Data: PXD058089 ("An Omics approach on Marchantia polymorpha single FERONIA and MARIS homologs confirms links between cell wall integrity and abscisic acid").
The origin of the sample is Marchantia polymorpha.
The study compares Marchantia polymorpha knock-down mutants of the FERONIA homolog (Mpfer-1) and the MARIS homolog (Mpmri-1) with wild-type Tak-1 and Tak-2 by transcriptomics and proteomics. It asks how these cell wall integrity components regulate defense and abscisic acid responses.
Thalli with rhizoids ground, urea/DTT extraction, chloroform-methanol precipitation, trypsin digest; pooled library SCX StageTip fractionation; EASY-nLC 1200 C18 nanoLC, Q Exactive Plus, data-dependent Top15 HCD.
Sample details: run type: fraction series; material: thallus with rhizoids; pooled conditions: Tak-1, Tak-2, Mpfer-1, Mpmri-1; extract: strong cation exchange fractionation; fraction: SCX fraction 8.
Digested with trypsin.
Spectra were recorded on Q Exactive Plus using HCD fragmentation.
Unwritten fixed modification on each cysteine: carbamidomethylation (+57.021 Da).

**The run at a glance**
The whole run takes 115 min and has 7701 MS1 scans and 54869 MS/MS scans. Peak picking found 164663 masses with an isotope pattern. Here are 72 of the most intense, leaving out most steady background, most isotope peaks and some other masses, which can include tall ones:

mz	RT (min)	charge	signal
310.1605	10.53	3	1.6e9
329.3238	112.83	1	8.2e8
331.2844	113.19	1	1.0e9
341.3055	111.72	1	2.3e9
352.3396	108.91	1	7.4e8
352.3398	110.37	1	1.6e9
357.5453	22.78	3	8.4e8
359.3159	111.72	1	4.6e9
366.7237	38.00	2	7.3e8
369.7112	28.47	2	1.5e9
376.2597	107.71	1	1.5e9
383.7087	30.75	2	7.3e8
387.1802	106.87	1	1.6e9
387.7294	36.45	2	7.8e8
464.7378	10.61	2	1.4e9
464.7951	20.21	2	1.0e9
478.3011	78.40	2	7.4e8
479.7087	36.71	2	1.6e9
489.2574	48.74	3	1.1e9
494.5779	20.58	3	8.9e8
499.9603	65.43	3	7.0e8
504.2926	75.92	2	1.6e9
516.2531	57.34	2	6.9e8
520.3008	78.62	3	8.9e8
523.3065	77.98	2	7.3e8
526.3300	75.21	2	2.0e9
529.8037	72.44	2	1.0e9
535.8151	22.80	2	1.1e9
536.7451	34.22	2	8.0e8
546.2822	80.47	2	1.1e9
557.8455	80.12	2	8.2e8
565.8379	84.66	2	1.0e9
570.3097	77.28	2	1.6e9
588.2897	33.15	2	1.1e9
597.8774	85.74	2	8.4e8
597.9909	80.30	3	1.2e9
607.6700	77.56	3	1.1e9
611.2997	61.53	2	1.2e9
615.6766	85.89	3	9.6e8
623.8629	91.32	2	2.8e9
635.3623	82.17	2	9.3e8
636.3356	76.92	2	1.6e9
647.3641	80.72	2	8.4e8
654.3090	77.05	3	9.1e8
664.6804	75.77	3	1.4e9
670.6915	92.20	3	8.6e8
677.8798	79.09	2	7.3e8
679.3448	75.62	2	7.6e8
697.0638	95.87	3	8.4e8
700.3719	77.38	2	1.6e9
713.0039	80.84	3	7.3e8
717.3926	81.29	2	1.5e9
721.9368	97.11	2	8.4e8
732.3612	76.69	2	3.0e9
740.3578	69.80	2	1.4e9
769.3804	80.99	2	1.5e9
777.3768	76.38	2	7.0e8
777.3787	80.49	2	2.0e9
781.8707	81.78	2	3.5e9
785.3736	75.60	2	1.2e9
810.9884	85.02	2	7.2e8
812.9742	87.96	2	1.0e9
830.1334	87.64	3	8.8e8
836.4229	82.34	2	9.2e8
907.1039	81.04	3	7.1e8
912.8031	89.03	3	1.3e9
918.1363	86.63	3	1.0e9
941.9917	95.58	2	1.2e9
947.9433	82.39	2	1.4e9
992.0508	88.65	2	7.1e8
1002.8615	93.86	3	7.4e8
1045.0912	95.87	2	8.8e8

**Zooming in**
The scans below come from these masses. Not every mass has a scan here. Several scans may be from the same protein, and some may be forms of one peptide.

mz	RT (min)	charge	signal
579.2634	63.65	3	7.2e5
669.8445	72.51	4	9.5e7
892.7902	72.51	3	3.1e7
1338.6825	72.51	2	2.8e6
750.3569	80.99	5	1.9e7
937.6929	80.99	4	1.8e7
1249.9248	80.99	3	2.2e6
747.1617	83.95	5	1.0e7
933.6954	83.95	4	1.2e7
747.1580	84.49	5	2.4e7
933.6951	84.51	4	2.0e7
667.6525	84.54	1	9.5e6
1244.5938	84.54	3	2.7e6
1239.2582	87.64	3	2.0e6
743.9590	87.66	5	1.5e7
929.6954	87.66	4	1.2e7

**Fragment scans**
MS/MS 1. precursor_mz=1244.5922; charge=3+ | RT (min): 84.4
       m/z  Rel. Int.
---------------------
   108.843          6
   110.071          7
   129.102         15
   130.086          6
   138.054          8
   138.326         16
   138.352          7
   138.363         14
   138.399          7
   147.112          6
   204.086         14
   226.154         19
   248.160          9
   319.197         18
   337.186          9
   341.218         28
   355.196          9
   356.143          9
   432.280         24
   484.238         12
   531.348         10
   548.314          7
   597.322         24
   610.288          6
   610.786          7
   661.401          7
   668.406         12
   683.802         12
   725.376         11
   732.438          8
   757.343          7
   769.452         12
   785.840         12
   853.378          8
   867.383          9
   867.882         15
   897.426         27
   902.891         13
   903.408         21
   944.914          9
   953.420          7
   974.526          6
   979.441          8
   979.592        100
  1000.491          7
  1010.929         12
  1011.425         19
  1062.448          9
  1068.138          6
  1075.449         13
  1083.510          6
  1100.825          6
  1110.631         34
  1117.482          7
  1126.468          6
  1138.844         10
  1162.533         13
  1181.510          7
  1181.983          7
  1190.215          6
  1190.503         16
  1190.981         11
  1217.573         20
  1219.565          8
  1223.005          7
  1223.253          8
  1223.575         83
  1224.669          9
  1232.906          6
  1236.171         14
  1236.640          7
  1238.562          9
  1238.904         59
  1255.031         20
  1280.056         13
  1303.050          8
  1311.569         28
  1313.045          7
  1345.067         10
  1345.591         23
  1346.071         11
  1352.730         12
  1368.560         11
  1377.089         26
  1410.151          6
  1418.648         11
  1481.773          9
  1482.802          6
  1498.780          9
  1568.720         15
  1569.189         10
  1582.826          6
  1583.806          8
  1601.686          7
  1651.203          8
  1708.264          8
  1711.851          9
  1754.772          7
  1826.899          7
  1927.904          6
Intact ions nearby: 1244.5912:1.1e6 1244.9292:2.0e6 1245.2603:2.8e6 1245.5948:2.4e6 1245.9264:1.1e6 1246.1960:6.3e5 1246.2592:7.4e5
Fragment annotation:
  147.112 y1+ +K
  248.160 y2+ +T
  319.197 y3+ +A
  432.280 y4+ +L
  531.348 y5+ +V
  668.406 y6+ +H
  769.452 y7+ +T
  979.592 y9+ +PL
  1110.631 y10+ +M
  1582.826 y14+
  1826.899 y16+ +DE
  226.154 b2+ +KP
  355.196 b3+ +E
  484.238 b4+ +E
  597.322 b5+ +I
  725.376 b7+ +GA
  897.426 b9+ +GD
  1219.565 b12+ +QGH
  610.288 b12++
  683.802 b13++ +M(+15.99)
  757.343 b14++ +F
  785.840 b15++ +G
  867.383 b16++ +Y
  902.891 b17++ +A
  953.420 b18++ +T
  1010.929 b19++ +D
  1075.449 b20++ +E
  1190.503 b22++ +TE
  1255.031 b23++ +E
  1311.569 b24++ +L
  1377.089 b25++ +M
  129.102 y1-H2O+
  130.086 y1-NH3+
  337.186 b3-H2O+
  944.914 b18-NH3++
  1117.482 b21-NH3++
  1181.510 b22-H2O++
  1181.983 b22-NH3++
  1303.050 b24-NH3++
  1368.560 b25-NH3++
  1223.253 prec-CH4SO+++
  1238.562 prec-H2O+++
  1238.904 prec-NH3+++
  356.143 int(PEE)
  548.314 int(PLTHV)
  661.401 int(PLTHVL)
  110.071 imm H
  610.786 b12++ isotope
  867.882 b16++ isotope
  1011.425 b19++ isotope
Call: KPEEIGAGDQGHM(+15.99)FGYATDETEELMPLTHVLATK (prob. 0.98)

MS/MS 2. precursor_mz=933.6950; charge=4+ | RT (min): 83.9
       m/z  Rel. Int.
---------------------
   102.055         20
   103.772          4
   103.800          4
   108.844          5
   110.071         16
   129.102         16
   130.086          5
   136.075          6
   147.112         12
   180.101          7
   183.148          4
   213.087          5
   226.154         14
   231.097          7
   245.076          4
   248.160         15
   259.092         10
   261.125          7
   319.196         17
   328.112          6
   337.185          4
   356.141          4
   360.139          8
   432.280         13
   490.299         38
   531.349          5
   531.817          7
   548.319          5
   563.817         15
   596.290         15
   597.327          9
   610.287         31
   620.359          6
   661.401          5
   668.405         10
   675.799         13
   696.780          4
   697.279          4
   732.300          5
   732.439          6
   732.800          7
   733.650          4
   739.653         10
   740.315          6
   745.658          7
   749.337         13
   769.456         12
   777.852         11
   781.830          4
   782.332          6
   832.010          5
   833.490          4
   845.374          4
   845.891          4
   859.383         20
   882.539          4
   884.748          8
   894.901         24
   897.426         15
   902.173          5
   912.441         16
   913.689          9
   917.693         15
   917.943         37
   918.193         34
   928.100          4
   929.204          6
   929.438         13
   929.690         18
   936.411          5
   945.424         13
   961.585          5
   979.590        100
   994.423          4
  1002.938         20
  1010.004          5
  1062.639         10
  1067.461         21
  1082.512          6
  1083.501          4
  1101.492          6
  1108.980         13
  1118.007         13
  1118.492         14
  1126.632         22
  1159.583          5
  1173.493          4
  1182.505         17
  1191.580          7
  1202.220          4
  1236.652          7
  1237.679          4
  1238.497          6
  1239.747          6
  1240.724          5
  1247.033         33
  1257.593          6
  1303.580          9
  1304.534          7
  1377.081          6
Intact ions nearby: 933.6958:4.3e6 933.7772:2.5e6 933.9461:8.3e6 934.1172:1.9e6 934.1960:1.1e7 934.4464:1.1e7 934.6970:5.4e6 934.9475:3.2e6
The same neutral mass as scan 1, in a different charge state. A modification may sit on another residue here, which would move the fragments between the two sites. Shared peaks include scan 1's y1+, y2+, y3+, y4+, y5+, y6+, y7+ and y9+.
Fragment annotation:
  147.112 y1+ +K
  248.160 y2+ +T
  319.196 y3+ +A
  432.280 y4+ +L
  531.349 y5+ +V
  668.405 y6+ +H
  769.456 y7+ +T
  882.539 y8+ +L
  979.590 y9+ +P
  490.299 y9++
  1126.632 y10+ +M(+15.99)
  563.817 y10++
  620.359 y11++ +L
  1191.580 y21++
  1083.501 y30+++
  226.154 b2+ +KP
  597.327 b5+ +EEI
  897.426 b9+
  1082.512 b11+ +QG
  610.287 b12++ +H
  749.337 b14++ +MF
  777.852 b15++ +G
  859.383 b16++ +Y
  894.901 b17++ +A
  945.424 b18++ +T
  1002.938 b19++ +D
  1067.461 b20++ +E
  745.658 b21+++ +T
  1182.505 b22++ +E
  1247.033 b23++ +E
  1377.081 b25++ +LM(+15.99)
  129.102 y1-H2O+
  130.086 y1-NH3+
  961.585 y9-H2O+
  531.817 y10-CH4SO++
  1159.583 y21-CH4SO++
  337.185 b3-H2O+
  936.411 b18-H2O++
  994.423 b19-NH3++
  1108.980 b21-H2O++
  1173.493 b22-H2O++
  917.693 prec-CH4SO++++
  929.438 prec-NH3++++
  213.087 int(ET-H2O)
  231.097 int(ET)
  245.076 int(DE)
  259.092 int(EE)
  261.125 int(LM(+15.99))
  356.141 int(PEE)
  360.139 int(ETE)
  548.319 int(PLTHV)
  661.401 int(PLTHVL)
  102.055 imm E
  110.071 imm H
  136.075 imm Y
  917.943 prec-CH4SO++++ isotope
  918.193 prec-CH4SO++++ 2nd isotope
  929.690 prec-NH3++++ isotope
Call: KPEEIGAGDQGHMFGYATDETEELM(+15.99)PLTHVLATK (prob. 0.99)

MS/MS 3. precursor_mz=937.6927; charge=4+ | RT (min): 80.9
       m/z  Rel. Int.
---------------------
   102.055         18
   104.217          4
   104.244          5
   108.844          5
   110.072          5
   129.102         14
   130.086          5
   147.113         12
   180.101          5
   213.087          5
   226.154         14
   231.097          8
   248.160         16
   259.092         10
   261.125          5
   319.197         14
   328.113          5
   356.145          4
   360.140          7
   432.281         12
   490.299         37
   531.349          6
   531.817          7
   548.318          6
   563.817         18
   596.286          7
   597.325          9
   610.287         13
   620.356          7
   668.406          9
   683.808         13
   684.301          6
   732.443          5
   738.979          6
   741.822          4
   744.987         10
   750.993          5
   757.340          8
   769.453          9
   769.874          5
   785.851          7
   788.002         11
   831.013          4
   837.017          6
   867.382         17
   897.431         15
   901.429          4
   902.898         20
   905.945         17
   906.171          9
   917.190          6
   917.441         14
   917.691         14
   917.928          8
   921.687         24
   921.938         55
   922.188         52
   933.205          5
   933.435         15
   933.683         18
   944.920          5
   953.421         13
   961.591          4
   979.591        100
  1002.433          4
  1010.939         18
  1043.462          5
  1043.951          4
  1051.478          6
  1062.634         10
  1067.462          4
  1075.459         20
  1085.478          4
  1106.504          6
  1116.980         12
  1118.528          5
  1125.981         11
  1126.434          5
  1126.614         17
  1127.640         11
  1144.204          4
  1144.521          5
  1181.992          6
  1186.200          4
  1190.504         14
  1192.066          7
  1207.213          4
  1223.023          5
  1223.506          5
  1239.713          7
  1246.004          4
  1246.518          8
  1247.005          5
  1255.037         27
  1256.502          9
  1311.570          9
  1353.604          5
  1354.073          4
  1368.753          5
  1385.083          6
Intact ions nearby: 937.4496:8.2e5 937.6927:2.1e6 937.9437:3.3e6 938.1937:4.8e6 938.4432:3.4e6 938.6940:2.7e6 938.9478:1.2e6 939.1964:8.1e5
Against scan 1, the neutral mass is about 15.99 Da heavier. Shared peaks include scan 1's y1+, y2+, y3+, y4+, y5+, y6+, y7+ and y9+. Shifted by that mass, divided by the ion's charge: that scan's b25++ to 1385.083.
Fragment annotation:
  147.113 y1+ +K
  248.160 y2+ +T
  319.197 y3+ +A
  432.281 y4+ +L
  531.349 y5+ +V
  668.406 y6+ +H
  769.453 y7+ +T
  979.591 y9+ +PL
  490.299 y9++
  563.817 y10++ +M(+15.99)
  1239.713 y11+ +L
  620.356 y11++
  1368.753 y12+ +E
  1207.213 y33+++
  226.154 b2+ +KP
  597.325 b5+ +EEI
  897.431 b9+
  610.287 b12++ +QGH
  683.808 b13++ +M(+15.99)
  757.340 b14++ +F
  785.851 b15++ +G
  867.382 b16++ +Y
  902.898 b17++ +A
  953.421 b18++ +T
  1010.939 b19++ +D
  1075.459 b20++ +E
  1125.981 b21++ +T
  750.993 b21+++
  1190.504 b22++ +E
  1255.037 b23++ +E
  837.017 b23+++
  1311.570 b24++ +L
  1385.083 b25++ +M(+15.99)
  129.102 y1-H2O+
  130.086 y1-NH3+
  961.591 y9-H2O+
  1062.634 y10-CH4SO+
  531.817 y10-CH4SO++
  944.920 b18-NH3++
  1002.433 b19-NH3++
  1116.980 b21-H2O++
  1181.992 b22-NH3++
  1246.518 b23-NH3++
  921.687 prec-CH4SO++++
  933.435 prec-NH3++++
  213.087 int(ET-H2O)
  231.097 int(ET)
  259.092 int(EE)
  261.125 int(LM(+15.99))
  356.145 int(PEE)
  360.140 int(ETE)
  548.318 int(PLTHV)
  102.055 imm E
  110.072 imm H
  921.938 prec-CH4SO++++ isotope
  922.188 prec-CH4SO++++ 2nd isotope
  933.683 prec-NH3++++ isotope
Call: KPEEIGAGDQGHM(+15.99)FGYATDETEELM(+15.99)PLTHVLATK (prob. 0.99)

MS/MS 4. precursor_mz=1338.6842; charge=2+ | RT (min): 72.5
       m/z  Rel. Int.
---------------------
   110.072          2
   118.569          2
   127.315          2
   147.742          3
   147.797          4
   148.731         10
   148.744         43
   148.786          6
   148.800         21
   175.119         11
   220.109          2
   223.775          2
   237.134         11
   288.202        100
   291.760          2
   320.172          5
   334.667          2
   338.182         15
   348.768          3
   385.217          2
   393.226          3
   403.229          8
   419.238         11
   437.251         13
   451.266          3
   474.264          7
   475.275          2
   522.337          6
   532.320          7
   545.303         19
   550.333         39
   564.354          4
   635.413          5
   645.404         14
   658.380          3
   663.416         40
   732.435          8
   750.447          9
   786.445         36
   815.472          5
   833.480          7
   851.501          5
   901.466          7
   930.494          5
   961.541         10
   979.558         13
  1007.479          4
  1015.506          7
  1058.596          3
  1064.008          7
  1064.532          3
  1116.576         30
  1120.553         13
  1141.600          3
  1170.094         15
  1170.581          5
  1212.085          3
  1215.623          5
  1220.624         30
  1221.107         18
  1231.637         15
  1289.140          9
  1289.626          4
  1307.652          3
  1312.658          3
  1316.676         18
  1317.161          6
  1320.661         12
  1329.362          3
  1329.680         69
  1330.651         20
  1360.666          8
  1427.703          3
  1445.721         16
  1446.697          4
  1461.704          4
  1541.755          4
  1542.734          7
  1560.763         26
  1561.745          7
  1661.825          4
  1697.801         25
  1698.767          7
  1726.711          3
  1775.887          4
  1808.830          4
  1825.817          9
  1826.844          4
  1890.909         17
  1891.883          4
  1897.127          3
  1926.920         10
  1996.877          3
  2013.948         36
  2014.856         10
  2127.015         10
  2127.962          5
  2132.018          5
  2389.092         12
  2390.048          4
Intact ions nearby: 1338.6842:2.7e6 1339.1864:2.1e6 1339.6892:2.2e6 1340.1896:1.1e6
Fragment annotation:
  175.119 y1+ +R
  288.202 y2+ +L
  403.229 y3+ +D
  474.264 y4+ +A
  545.303 y5+ +A
  658.380 y6+ +I
  786.445 y7+ +Q
  901.466 y8+ +D
  1015.506 y9+ +N
  1116.576 y10+ +T
  1215.623 y11+ +V
  1316.676 y12+ +T
  1445.721 y13+ +E
  1560.763 y14+ +D
  1697.801 y15+ +H
  1926.920 y17+ +TQ
  2013.948 y18+ +S
  1007.479 y18++
  2127.015 y19+ +I
  1064.008 y19++
  1120.553 y20++ +L
  1170.094 y21++ +V
  1220.624 y22++ +T
  1289.140 y23++ +H
  237.134 b2+ +VH
  338.182 b3+ +T
  437.251 b4+ +V
  550.333 b5+ +L
  663.416 b6+ +I
  750.447 b7+ +S
  851.501 b8+ +T
  979.558 b9+ +Q
  1231.637 b11+ +HD
  1360.666 b12+ +E
  1461.704 b13+ +T
  1661.825 b15+ +VT
  1775.887 b16+ +N
  1890.909 b17+ +D
  385.217 y3-H2O+
  1427.703 y13-H2O+
  1542.734 y14-H2O+
  1808.830 y16-NH3+
  1212.085 y22-NH3++
  320.172 b3-H2O+
  419.238 b4-H2O+
  532.320 b5-H2O+
  645.404 b6-H2O+
  732.435 b7-H2O+
  833.480 b8-H2O+
  961.541 b9-H2O+
  522.337 a5+
  1329.680 prec-H2O++
  451.266 int(HTVL)
  110.072 imm H
Call: VHTVLISTQHDETVTNDQIAADLR (prob. 0.99)

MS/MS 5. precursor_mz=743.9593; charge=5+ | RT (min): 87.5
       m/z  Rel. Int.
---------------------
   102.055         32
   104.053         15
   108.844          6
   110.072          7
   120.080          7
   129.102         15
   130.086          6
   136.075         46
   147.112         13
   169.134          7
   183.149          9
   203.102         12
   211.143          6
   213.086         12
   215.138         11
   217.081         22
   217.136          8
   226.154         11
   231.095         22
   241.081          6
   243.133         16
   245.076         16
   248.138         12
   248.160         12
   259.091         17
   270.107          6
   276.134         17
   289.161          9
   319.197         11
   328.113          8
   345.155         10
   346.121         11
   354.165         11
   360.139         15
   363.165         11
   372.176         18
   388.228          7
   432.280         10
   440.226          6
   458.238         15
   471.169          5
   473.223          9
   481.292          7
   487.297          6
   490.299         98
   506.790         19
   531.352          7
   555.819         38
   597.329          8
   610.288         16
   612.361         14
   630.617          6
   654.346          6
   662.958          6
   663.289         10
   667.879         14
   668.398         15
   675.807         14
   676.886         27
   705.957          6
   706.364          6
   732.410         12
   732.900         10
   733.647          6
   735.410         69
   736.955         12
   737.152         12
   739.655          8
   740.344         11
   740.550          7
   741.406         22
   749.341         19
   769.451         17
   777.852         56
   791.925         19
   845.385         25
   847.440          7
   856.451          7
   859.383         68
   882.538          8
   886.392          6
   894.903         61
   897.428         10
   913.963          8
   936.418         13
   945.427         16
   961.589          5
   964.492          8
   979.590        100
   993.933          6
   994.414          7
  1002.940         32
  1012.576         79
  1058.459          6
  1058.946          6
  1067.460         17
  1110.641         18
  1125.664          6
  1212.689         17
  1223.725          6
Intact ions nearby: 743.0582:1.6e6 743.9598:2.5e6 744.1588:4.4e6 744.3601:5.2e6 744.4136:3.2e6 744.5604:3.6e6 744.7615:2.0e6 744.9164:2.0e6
Compared with scan 2, the neutral mass is about 15.99 Da lighter. The peaks in common include that scan's y2+, y3+, y4+, y5+, y7+, y8+, y9+ and y9++. Moved by the same mass, divided by the ion's charge: scan 2's y10+ to 1110.641, y10++ to 555.819, y11++ to 612.361.
Fragment annotation:
  147.112 y1+ +K
  248.160 y2+ +T
  319.197 y3+ +A
  432.280 y4+ +L
  531.352 y5+ +V
  769.451 y7+ +TH
  882.538 y8+ +L
  979.590 y9+ +P
  490.299 y9++
  1110.641 y10+ +M
  555.819 y10++
  1223.725 y11+ +L
  612.361 y11++
  676.886 y12++ +E
  741.406 y13++ +E
  791.925 y14++ +T
  856.451 y15++ +E
  913.963 y16++ +D
  964.492 y17++ +T
  226.154 b2+ +KP
  654.346 b6+
  897.428 b9+ +AGD
  610.288 b12++ +QGH
  675.807 b13++ +M
  749.341 b14++ +F
  777.852 b15++ +G
  859.383 b16++ +Y
  894.903 b17++ +A
  945.427 b18++ +T
  630.617 b18+++
  1002.940 b19++ +D
  1067.460 b20++ +E
  129.102 y1-H2O+
  130.086 y1-NH3+
  961.589 y9-H2O+
  481.292 y9-H2O++
  667.879 y12-H2O++
  847.440 y15-H2O++
  886.392 b17-NH3++
  936.418 b18-H2O++
  993.933 b19-H2O++
  1058.459 b20-H2O++
  1058.946 b20-NH3++
  740.550 prec-NH3^5
  183.149 int(PL-CO)
  203.102 int(ET-CO)
  211.143 int(PL)
  213.086 int(ET-H2O)
  215.138 int(LT)
  217.081 int(TD)
  231.095 int(ET)
  241.081 int(EE-H2O)
  243.133 int(EI)
  245.076 int(DE)
  259.091 int(EE)
  328.113 int(TDE-H2O)
  346.121 int(TDE)
  354.165 int(EEI-H2O)
  360.139 int(ETE)
  372.176 int(EEI)
  473.223 int(TEEL)
  102.055 imm E
  104.053 imm M
  110.072 imm H
  120.080 imm F
  136.075 imm Y
Call: KPEEIGAGDQGHMFGYATDETEELMPLTHVLATK (prob. 0.99)

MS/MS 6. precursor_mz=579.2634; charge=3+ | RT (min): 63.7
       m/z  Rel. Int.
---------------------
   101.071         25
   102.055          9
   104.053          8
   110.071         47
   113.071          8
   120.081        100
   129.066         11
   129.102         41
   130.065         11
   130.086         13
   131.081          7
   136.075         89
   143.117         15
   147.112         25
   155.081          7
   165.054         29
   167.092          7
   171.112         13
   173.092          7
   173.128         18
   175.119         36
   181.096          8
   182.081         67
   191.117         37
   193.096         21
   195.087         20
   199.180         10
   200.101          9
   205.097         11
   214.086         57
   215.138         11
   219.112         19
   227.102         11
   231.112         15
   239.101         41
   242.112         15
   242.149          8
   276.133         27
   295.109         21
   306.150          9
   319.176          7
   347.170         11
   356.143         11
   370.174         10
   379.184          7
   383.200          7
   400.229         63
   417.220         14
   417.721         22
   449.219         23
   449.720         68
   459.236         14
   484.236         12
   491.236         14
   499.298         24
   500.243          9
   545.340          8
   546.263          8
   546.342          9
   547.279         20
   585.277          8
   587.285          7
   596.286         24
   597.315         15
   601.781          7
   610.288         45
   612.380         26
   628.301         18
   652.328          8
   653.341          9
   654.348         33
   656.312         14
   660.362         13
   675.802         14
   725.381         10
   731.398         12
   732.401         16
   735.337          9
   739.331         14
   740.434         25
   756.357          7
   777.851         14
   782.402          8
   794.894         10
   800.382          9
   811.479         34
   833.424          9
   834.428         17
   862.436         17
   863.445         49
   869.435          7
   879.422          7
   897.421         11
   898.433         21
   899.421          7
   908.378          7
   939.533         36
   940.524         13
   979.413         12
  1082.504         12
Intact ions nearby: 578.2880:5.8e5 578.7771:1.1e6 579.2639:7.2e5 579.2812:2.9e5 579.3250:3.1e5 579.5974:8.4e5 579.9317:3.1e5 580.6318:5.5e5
Compared with scan 5, the neutral mass is about 1979.99 Da lighter. Recurring here: that scan's b6+, b9+, b12++, b13++ and b15++.
Fragment annotation:
  182.081 y1+ +Y
  239.101 y2+ +G
  356.143 y6++
  484.236 b4+
  597.315 b5+ +I
  654.348 b6+ +G
  725.381 b7+ +A
  782.402 b8+ +G
  897.421 b9+ +D
  449.219 b9++
  1082.504 b11+ +QG
  610.288 b12++ +H
  675.802 b13++ +M
  777.851 b15++ +FG
  879.422 b9-H2O+
  601.781 b12-NH3++
  869.435 a9+
  242.149 int(IGA)
  101.071 imm Q
  102.055 imm E
  104.053 imm M
  110.071 imm H
  120.081 imm F
  136.075 imm Y
Call: KPEEIGAGDQGHMFGY (prob. 0.99)

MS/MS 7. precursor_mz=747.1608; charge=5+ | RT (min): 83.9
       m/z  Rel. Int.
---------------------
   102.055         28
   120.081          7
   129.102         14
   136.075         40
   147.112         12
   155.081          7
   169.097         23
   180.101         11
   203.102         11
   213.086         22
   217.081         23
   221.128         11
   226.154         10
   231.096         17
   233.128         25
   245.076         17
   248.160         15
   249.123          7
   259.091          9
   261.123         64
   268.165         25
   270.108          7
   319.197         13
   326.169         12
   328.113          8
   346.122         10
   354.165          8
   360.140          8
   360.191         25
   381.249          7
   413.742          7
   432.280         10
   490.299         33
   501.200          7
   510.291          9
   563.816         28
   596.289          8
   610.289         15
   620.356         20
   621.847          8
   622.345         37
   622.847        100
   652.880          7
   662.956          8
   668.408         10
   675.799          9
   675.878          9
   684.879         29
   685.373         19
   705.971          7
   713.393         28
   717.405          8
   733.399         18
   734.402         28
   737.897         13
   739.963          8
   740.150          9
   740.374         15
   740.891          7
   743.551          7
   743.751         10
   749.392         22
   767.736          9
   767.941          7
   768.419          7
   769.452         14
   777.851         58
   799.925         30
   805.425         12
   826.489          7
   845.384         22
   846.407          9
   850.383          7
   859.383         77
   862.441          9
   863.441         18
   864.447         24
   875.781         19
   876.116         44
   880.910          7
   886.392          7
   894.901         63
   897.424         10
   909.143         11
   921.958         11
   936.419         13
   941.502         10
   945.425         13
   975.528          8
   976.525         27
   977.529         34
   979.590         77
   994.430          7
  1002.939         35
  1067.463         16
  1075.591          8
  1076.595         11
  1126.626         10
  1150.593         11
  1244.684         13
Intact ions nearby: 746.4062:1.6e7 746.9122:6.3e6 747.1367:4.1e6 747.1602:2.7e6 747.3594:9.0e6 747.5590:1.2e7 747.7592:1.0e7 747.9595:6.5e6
The same neutral mass as scan 1, in a different charge state. A modification may sit on another residue here, which would move the fragments between the two sites. Shared peaks include scan 1's b12++, y1+, y2+, y3+, y4+, y6+, y7+ and y9+.
Fragment annotation:
  147.112 y1+ +K
  248.160 y2+ +T
  319.197 y3+ +A
  432.280 y4+ +L
  668.408 y6+ +HV
  769.452 y7+ +T
  979.590 y9+ +PL
  490.299 y9++
  1126.626 y10+ +M(+15.99)
  563.816 y10++
  620.356 y11++ +L
  684.879 y12++ +E
  799.925 y14++ +TE
  864.447 y15++ +E
  921.958 y16++ +D
  226.154 b2+ +KP
  897.424 b9+
  610.289 b12++ +QGH
  777.851 b15++ +MFG
  859.383 b16++ +Y
  894.901 b17++ +A
  945.425 b18++ +T
  1002.939 b19++ +D
  1067.463 b20++ +E
  129.102 y1-H2O+
  652.880 y12-CH4SO++
  675.878 y12-H2O++
  740.891 y13-NH3++
  169.097 b3-H2O++
  850.383 b16-H2O++
  886.392 b17-NH3++
  936.419 b18-H2O++
  994.430 b19-NH3++
  743.551 prec-H2O^5
  743.751 prec-NH3^5
  203.102 int(ET-CO)
  213.086 int(ET-H2O)
  217.081 int(TD)
  231.096 int(ET)
  245.076 int(DE)
  259.091 int(EE)
  328.113 int(TDE-H2O)
  346.122 int(TDE)
  360.140 int(ETE)
  102.055 imm E
  120.081 imm F
  136.075 imm Y
Call: KPEEIGAGDQGHMFGYATDETEELM(+15.99)PLTHVLATK (prob. 0.99)

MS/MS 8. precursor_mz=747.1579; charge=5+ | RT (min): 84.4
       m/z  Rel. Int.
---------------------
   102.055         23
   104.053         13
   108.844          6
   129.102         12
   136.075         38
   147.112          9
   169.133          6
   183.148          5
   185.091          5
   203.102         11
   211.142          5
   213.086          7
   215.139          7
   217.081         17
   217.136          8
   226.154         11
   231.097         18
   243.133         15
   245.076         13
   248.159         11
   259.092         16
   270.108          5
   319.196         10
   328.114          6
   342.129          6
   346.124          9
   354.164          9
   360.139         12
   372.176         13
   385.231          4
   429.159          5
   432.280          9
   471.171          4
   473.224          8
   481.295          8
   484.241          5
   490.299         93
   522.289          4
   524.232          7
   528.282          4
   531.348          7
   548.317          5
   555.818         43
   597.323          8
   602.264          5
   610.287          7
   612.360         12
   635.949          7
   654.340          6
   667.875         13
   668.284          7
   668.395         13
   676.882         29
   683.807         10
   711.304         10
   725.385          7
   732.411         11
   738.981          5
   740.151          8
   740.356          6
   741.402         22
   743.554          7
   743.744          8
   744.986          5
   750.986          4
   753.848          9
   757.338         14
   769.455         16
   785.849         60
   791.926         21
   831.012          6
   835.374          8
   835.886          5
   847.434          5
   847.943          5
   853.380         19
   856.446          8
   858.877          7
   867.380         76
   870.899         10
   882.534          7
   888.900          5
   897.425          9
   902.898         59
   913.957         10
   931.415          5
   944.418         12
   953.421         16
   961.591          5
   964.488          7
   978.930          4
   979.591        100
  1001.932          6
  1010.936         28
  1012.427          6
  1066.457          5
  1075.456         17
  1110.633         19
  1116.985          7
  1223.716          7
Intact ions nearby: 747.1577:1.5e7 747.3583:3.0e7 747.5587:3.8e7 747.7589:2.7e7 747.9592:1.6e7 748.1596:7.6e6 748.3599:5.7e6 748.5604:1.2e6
The same neutral mass as scan 1, at another charge and at about the same time. Recurring here: scan 1's y1+, y2+, y3+, y4+, y5+, y7+, y9+ and y10+.
Fragment annotation:
  147.112 y1+ +K
  248.159 y2+ +T
  319.196 y3+ +A
  432.280 y4+ +L
  531.348 y5+ +V
  769.455 y7+ +TH
  385.231 y7++
  882.534 y8+ +L
  979.591 y9+ +P
  490.299 y9++
  1110.633 y10+ +M
  555.818 y10++
  1223.716 y11+ +L
  612.360 y11++
  676.882 y12++ +E
  741.402 y13++ +E
  791.926 y14++ +T
  528.282 y14+++
  856.446 y15++ +E
  913.957 y16++ +D
  964.488 y17++ +T
  226.154 b2+ +KP
  484.241 b4+ +EE
  597.323 b5+ +I
  654.340 b6+ +G
  725.385 b7+ +A
  897.425 b9+ +GD
  610.287 b12++ +QGH
  683.807 b13++ +M(+15.99)
  757.338 b14++ +F
  785.849 b15++ +G
  524.232 b15+++
  867.380 b16++ +Y
  902.898 b17++ +A
  602.264 b17+++
  953.421 b18++ +T
  635.949 b18+++
  1010.936 b19++ +D
  1075.456 b20++ +E
  750.986 b21+++ +T
  129.102 y1-H2O+
  481.295 y9-H2O++
  667.875 y12-H2O++
  944.418 b18-H2O++
  1001.932 b19-H2O++
  1066.457 b20-H2O++
  1116.985 b21-H2O++
  743.554 prec-H2O^5
  743.744 prec-NH3^5
  183.148 int(PL-CO)
  203.102 int(ET-CO)
  211.142 int(PL)
  213.086 int(ET-H2O)
  215.139 int(LT)
  217.081 int(TD)
  231.097 int(ET)
  243.133 int(EI)
  245.076 int(DE)
  259.092 int(EE)
  328.114 int(TDE-H2O)
  342.129 int(ETE-H2O)
  346.124 int(TDE)
  354.164 int(EEI-H2O)
  360.139 int(ETE)
  372.176 int(EEI)
  473.224 int(TEEL)
  548.317 int(PLTHV)
  102.055 imm E
  104.053 imm M
  136.075 imm Y
Call: KPEEIGAGDQGHM(+15.99)FGYATDETEELMPLTHVLATK (prob. 0.99)

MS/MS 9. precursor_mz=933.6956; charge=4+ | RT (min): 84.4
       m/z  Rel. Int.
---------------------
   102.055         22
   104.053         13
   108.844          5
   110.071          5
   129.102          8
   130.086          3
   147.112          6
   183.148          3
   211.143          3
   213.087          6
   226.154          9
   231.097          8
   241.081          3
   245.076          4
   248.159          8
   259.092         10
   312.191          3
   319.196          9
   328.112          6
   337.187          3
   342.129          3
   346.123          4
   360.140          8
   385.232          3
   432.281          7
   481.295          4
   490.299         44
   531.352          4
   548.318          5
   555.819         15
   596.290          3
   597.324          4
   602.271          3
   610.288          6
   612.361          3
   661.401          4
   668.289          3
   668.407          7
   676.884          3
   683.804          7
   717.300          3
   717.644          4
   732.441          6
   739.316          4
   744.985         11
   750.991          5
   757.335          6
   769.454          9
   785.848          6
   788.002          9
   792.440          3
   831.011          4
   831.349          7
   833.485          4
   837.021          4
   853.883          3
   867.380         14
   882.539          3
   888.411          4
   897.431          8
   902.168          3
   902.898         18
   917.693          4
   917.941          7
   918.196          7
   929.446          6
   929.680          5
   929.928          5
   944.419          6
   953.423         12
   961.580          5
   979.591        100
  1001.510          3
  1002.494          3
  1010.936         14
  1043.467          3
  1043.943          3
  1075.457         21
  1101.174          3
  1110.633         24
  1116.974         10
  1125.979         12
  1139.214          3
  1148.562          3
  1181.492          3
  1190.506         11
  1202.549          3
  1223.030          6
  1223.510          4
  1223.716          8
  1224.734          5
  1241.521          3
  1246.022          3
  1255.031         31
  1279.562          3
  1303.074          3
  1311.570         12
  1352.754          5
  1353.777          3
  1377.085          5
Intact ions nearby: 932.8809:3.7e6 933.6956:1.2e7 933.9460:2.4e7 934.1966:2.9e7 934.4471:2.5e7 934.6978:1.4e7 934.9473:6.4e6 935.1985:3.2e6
The same neutral mass as scan 8, at another charge and at about the same time. Recurring here: scan 8's y8+, y9+, y9++, y10+, y10++, y11+, y11++ and y12++.
Fragment annotation:
  147.112 y1+ +K
  248.159 y2+ +T
  319.196 y3+ +A
  432.281 y4+ +L
  531.352 y5+ +V
  668.407 y6+ +H
  769.454 y7+ +T
  385.232 y7++
  882.539 y8+ +L
  979.591 y9+ +P
  490.299 y9++
  1110.633 y10+ +M
  555.819 y10++
  1223.716 y11+ +L
  612.361 y11++
  1352.754 y12+ +E
  676.884 y12++
  226.154 b2+ +KP
  597.324 b5+ +EEI
  897.431 b9+
  610.288 b12++ +QGH
  683.804 b13++ +M(+15.99)
  757.335 b14++ +F
  785.848 b15++ +G
  867.380 b16++ +Y
  902.898 b17++ +A
  602.271 b17+++
  953.423 b18++ +T
  1010.936 b19++ +D
  1075.457 b20++ +E
  717.300 b20+++
  1125.979 b21++ +T
  750.991 b21+++
  1190.506 b22++ +E
  1255.031 b23++ +E
  837.021 b23+++
  1311.570 b24++ +L
  1377.085 b25++ +M
  129.102 y1-H2O+
  130.086 y1-NH3+
  961.580 y9-H2O+
  481.295 y9-H2O++
  337.187 b3-H2O+
  1202.549 b12-NH3+
  944.419 b18-H2O++
  1116.974 b21-H2O++
  1181.492 b22-H2O++
  1246.022 b23-H2O++
  917.693 prec-CH4SO++++
  183.148 int(PL-CO)
  211.143 int(PL)
  213.087 int(ET-H2O)
  231.097 int(ET)
  241.081 int(EE-H2O)
  245.076 int(DE)
  259.092 int(EE)
  312.191 int(PLT)
  328.112 int(TDE-H2O)
  342.129 int(ETE-H2O)
  346.123 int(TDE)
  360.140 int(ETE)
  548.318 int(PLTHV)
  661.401 int(PLTHVL)
  102.055 imm E
  104.053 imm M
  110.071 imm H
  917.941 prec-CH4SO++++ isotope
  918.196 prec-CH4SO++++ 2nd isotope
Call: KPEEIGAGDQGHM(+15.99)FGYATDETEELMPLTHVLATK (prob. 0.99)

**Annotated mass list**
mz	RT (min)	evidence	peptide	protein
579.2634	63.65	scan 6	KPEEIGAGDQGHMFGY	S-adenosylmethionine synthase (A0A2R6VYI4)
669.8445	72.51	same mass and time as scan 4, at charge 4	VHTVLISTQHDETVTNDQIAADLR	S-adenosylmethionine synthase (A0A2R6VYI4)
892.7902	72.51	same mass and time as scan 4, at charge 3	VHTVLISTQHDETVTNDQIAADLR	S-adenosylmethionine synthase (A0A2R6VYI4)
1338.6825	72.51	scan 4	VHTVLISTQHDETVTNDQIAADLR	S-adenosylmethionine synthase (A0A2R6VYI4)
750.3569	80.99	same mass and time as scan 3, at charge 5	KPEEIGAGDQGHM(+15.99)FGYATDETEELM(+15.99)PLTHVLATK	S-adenosylmethionine synthase (A0A2R6VYI4)
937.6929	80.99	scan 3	KPEEIGAGDQGHM(+15.99)FGYATDETEELM(+15.99)PLTHVLATK	S-adenosylmethionine synthase (A0A2R6VYI4)
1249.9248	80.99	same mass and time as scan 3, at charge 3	KPEEIGAGDQGHM(+15.99)FGYATDETEELM(+15.99)PLTHVLATK	S-adenosylmethionine synthase (A0A2R6VYI4)
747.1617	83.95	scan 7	KPEEIGAGDQGHMFGYATDETEELM(+15.99)PLTHVLATK	S-adenosylmethionine synthase (A0A2R6VYI4)
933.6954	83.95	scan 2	KPEEIGAGDQGHMFGYATDETEELM(+15.99)PLTHVLATK	S-adenosylmethionine synthase (A0A2R6VYI4)
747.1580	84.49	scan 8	KPEEIGAGDQGHM(+15.99)FGYATDETEELMPLTHVLATK	S-adenosylmethionine synthase (A0A2R6VYI4)
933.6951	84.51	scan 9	KPEEIGAGDQGHM(+15.99)FGYATDETEELMPLTHVLATK	S-adenosylmethionine synthase (A0A2R6VYI4)
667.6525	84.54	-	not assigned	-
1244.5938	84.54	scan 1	KPEEIGAGDQGHM(+15.99)FGYATDETEELMPLTHVLATK	S-adenosylmethionine synthase (A0A2R6VYI4)
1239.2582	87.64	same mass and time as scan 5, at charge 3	KPEEIGAGDQGHMFGYATDETEELMPLTHVLATK	S-adenosylmethionine synthase (A0A2R6VYI4)
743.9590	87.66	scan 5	KPEEIGAGDQGHMFGYATDETEELMPLTHVLATK	S-adenosylmethionine synthase (A0A2R6VYI4)
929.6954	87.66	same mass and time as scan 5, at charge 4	KPEEIGAGDQGHMFGYATDETEELMPLTHVLATK	S-adenosylmethionine synthase (A0A2R6VYI4)

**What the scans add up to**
- Scans 1, 2, 3, 4, 5, 6, 7, 8 and 9: 3 peptides of S-adenosylmethionine synthase (MARPO_0657s0001, A0A2R6VYI4). These scans cover residues 114-147 and 188-211 of its 393 residues.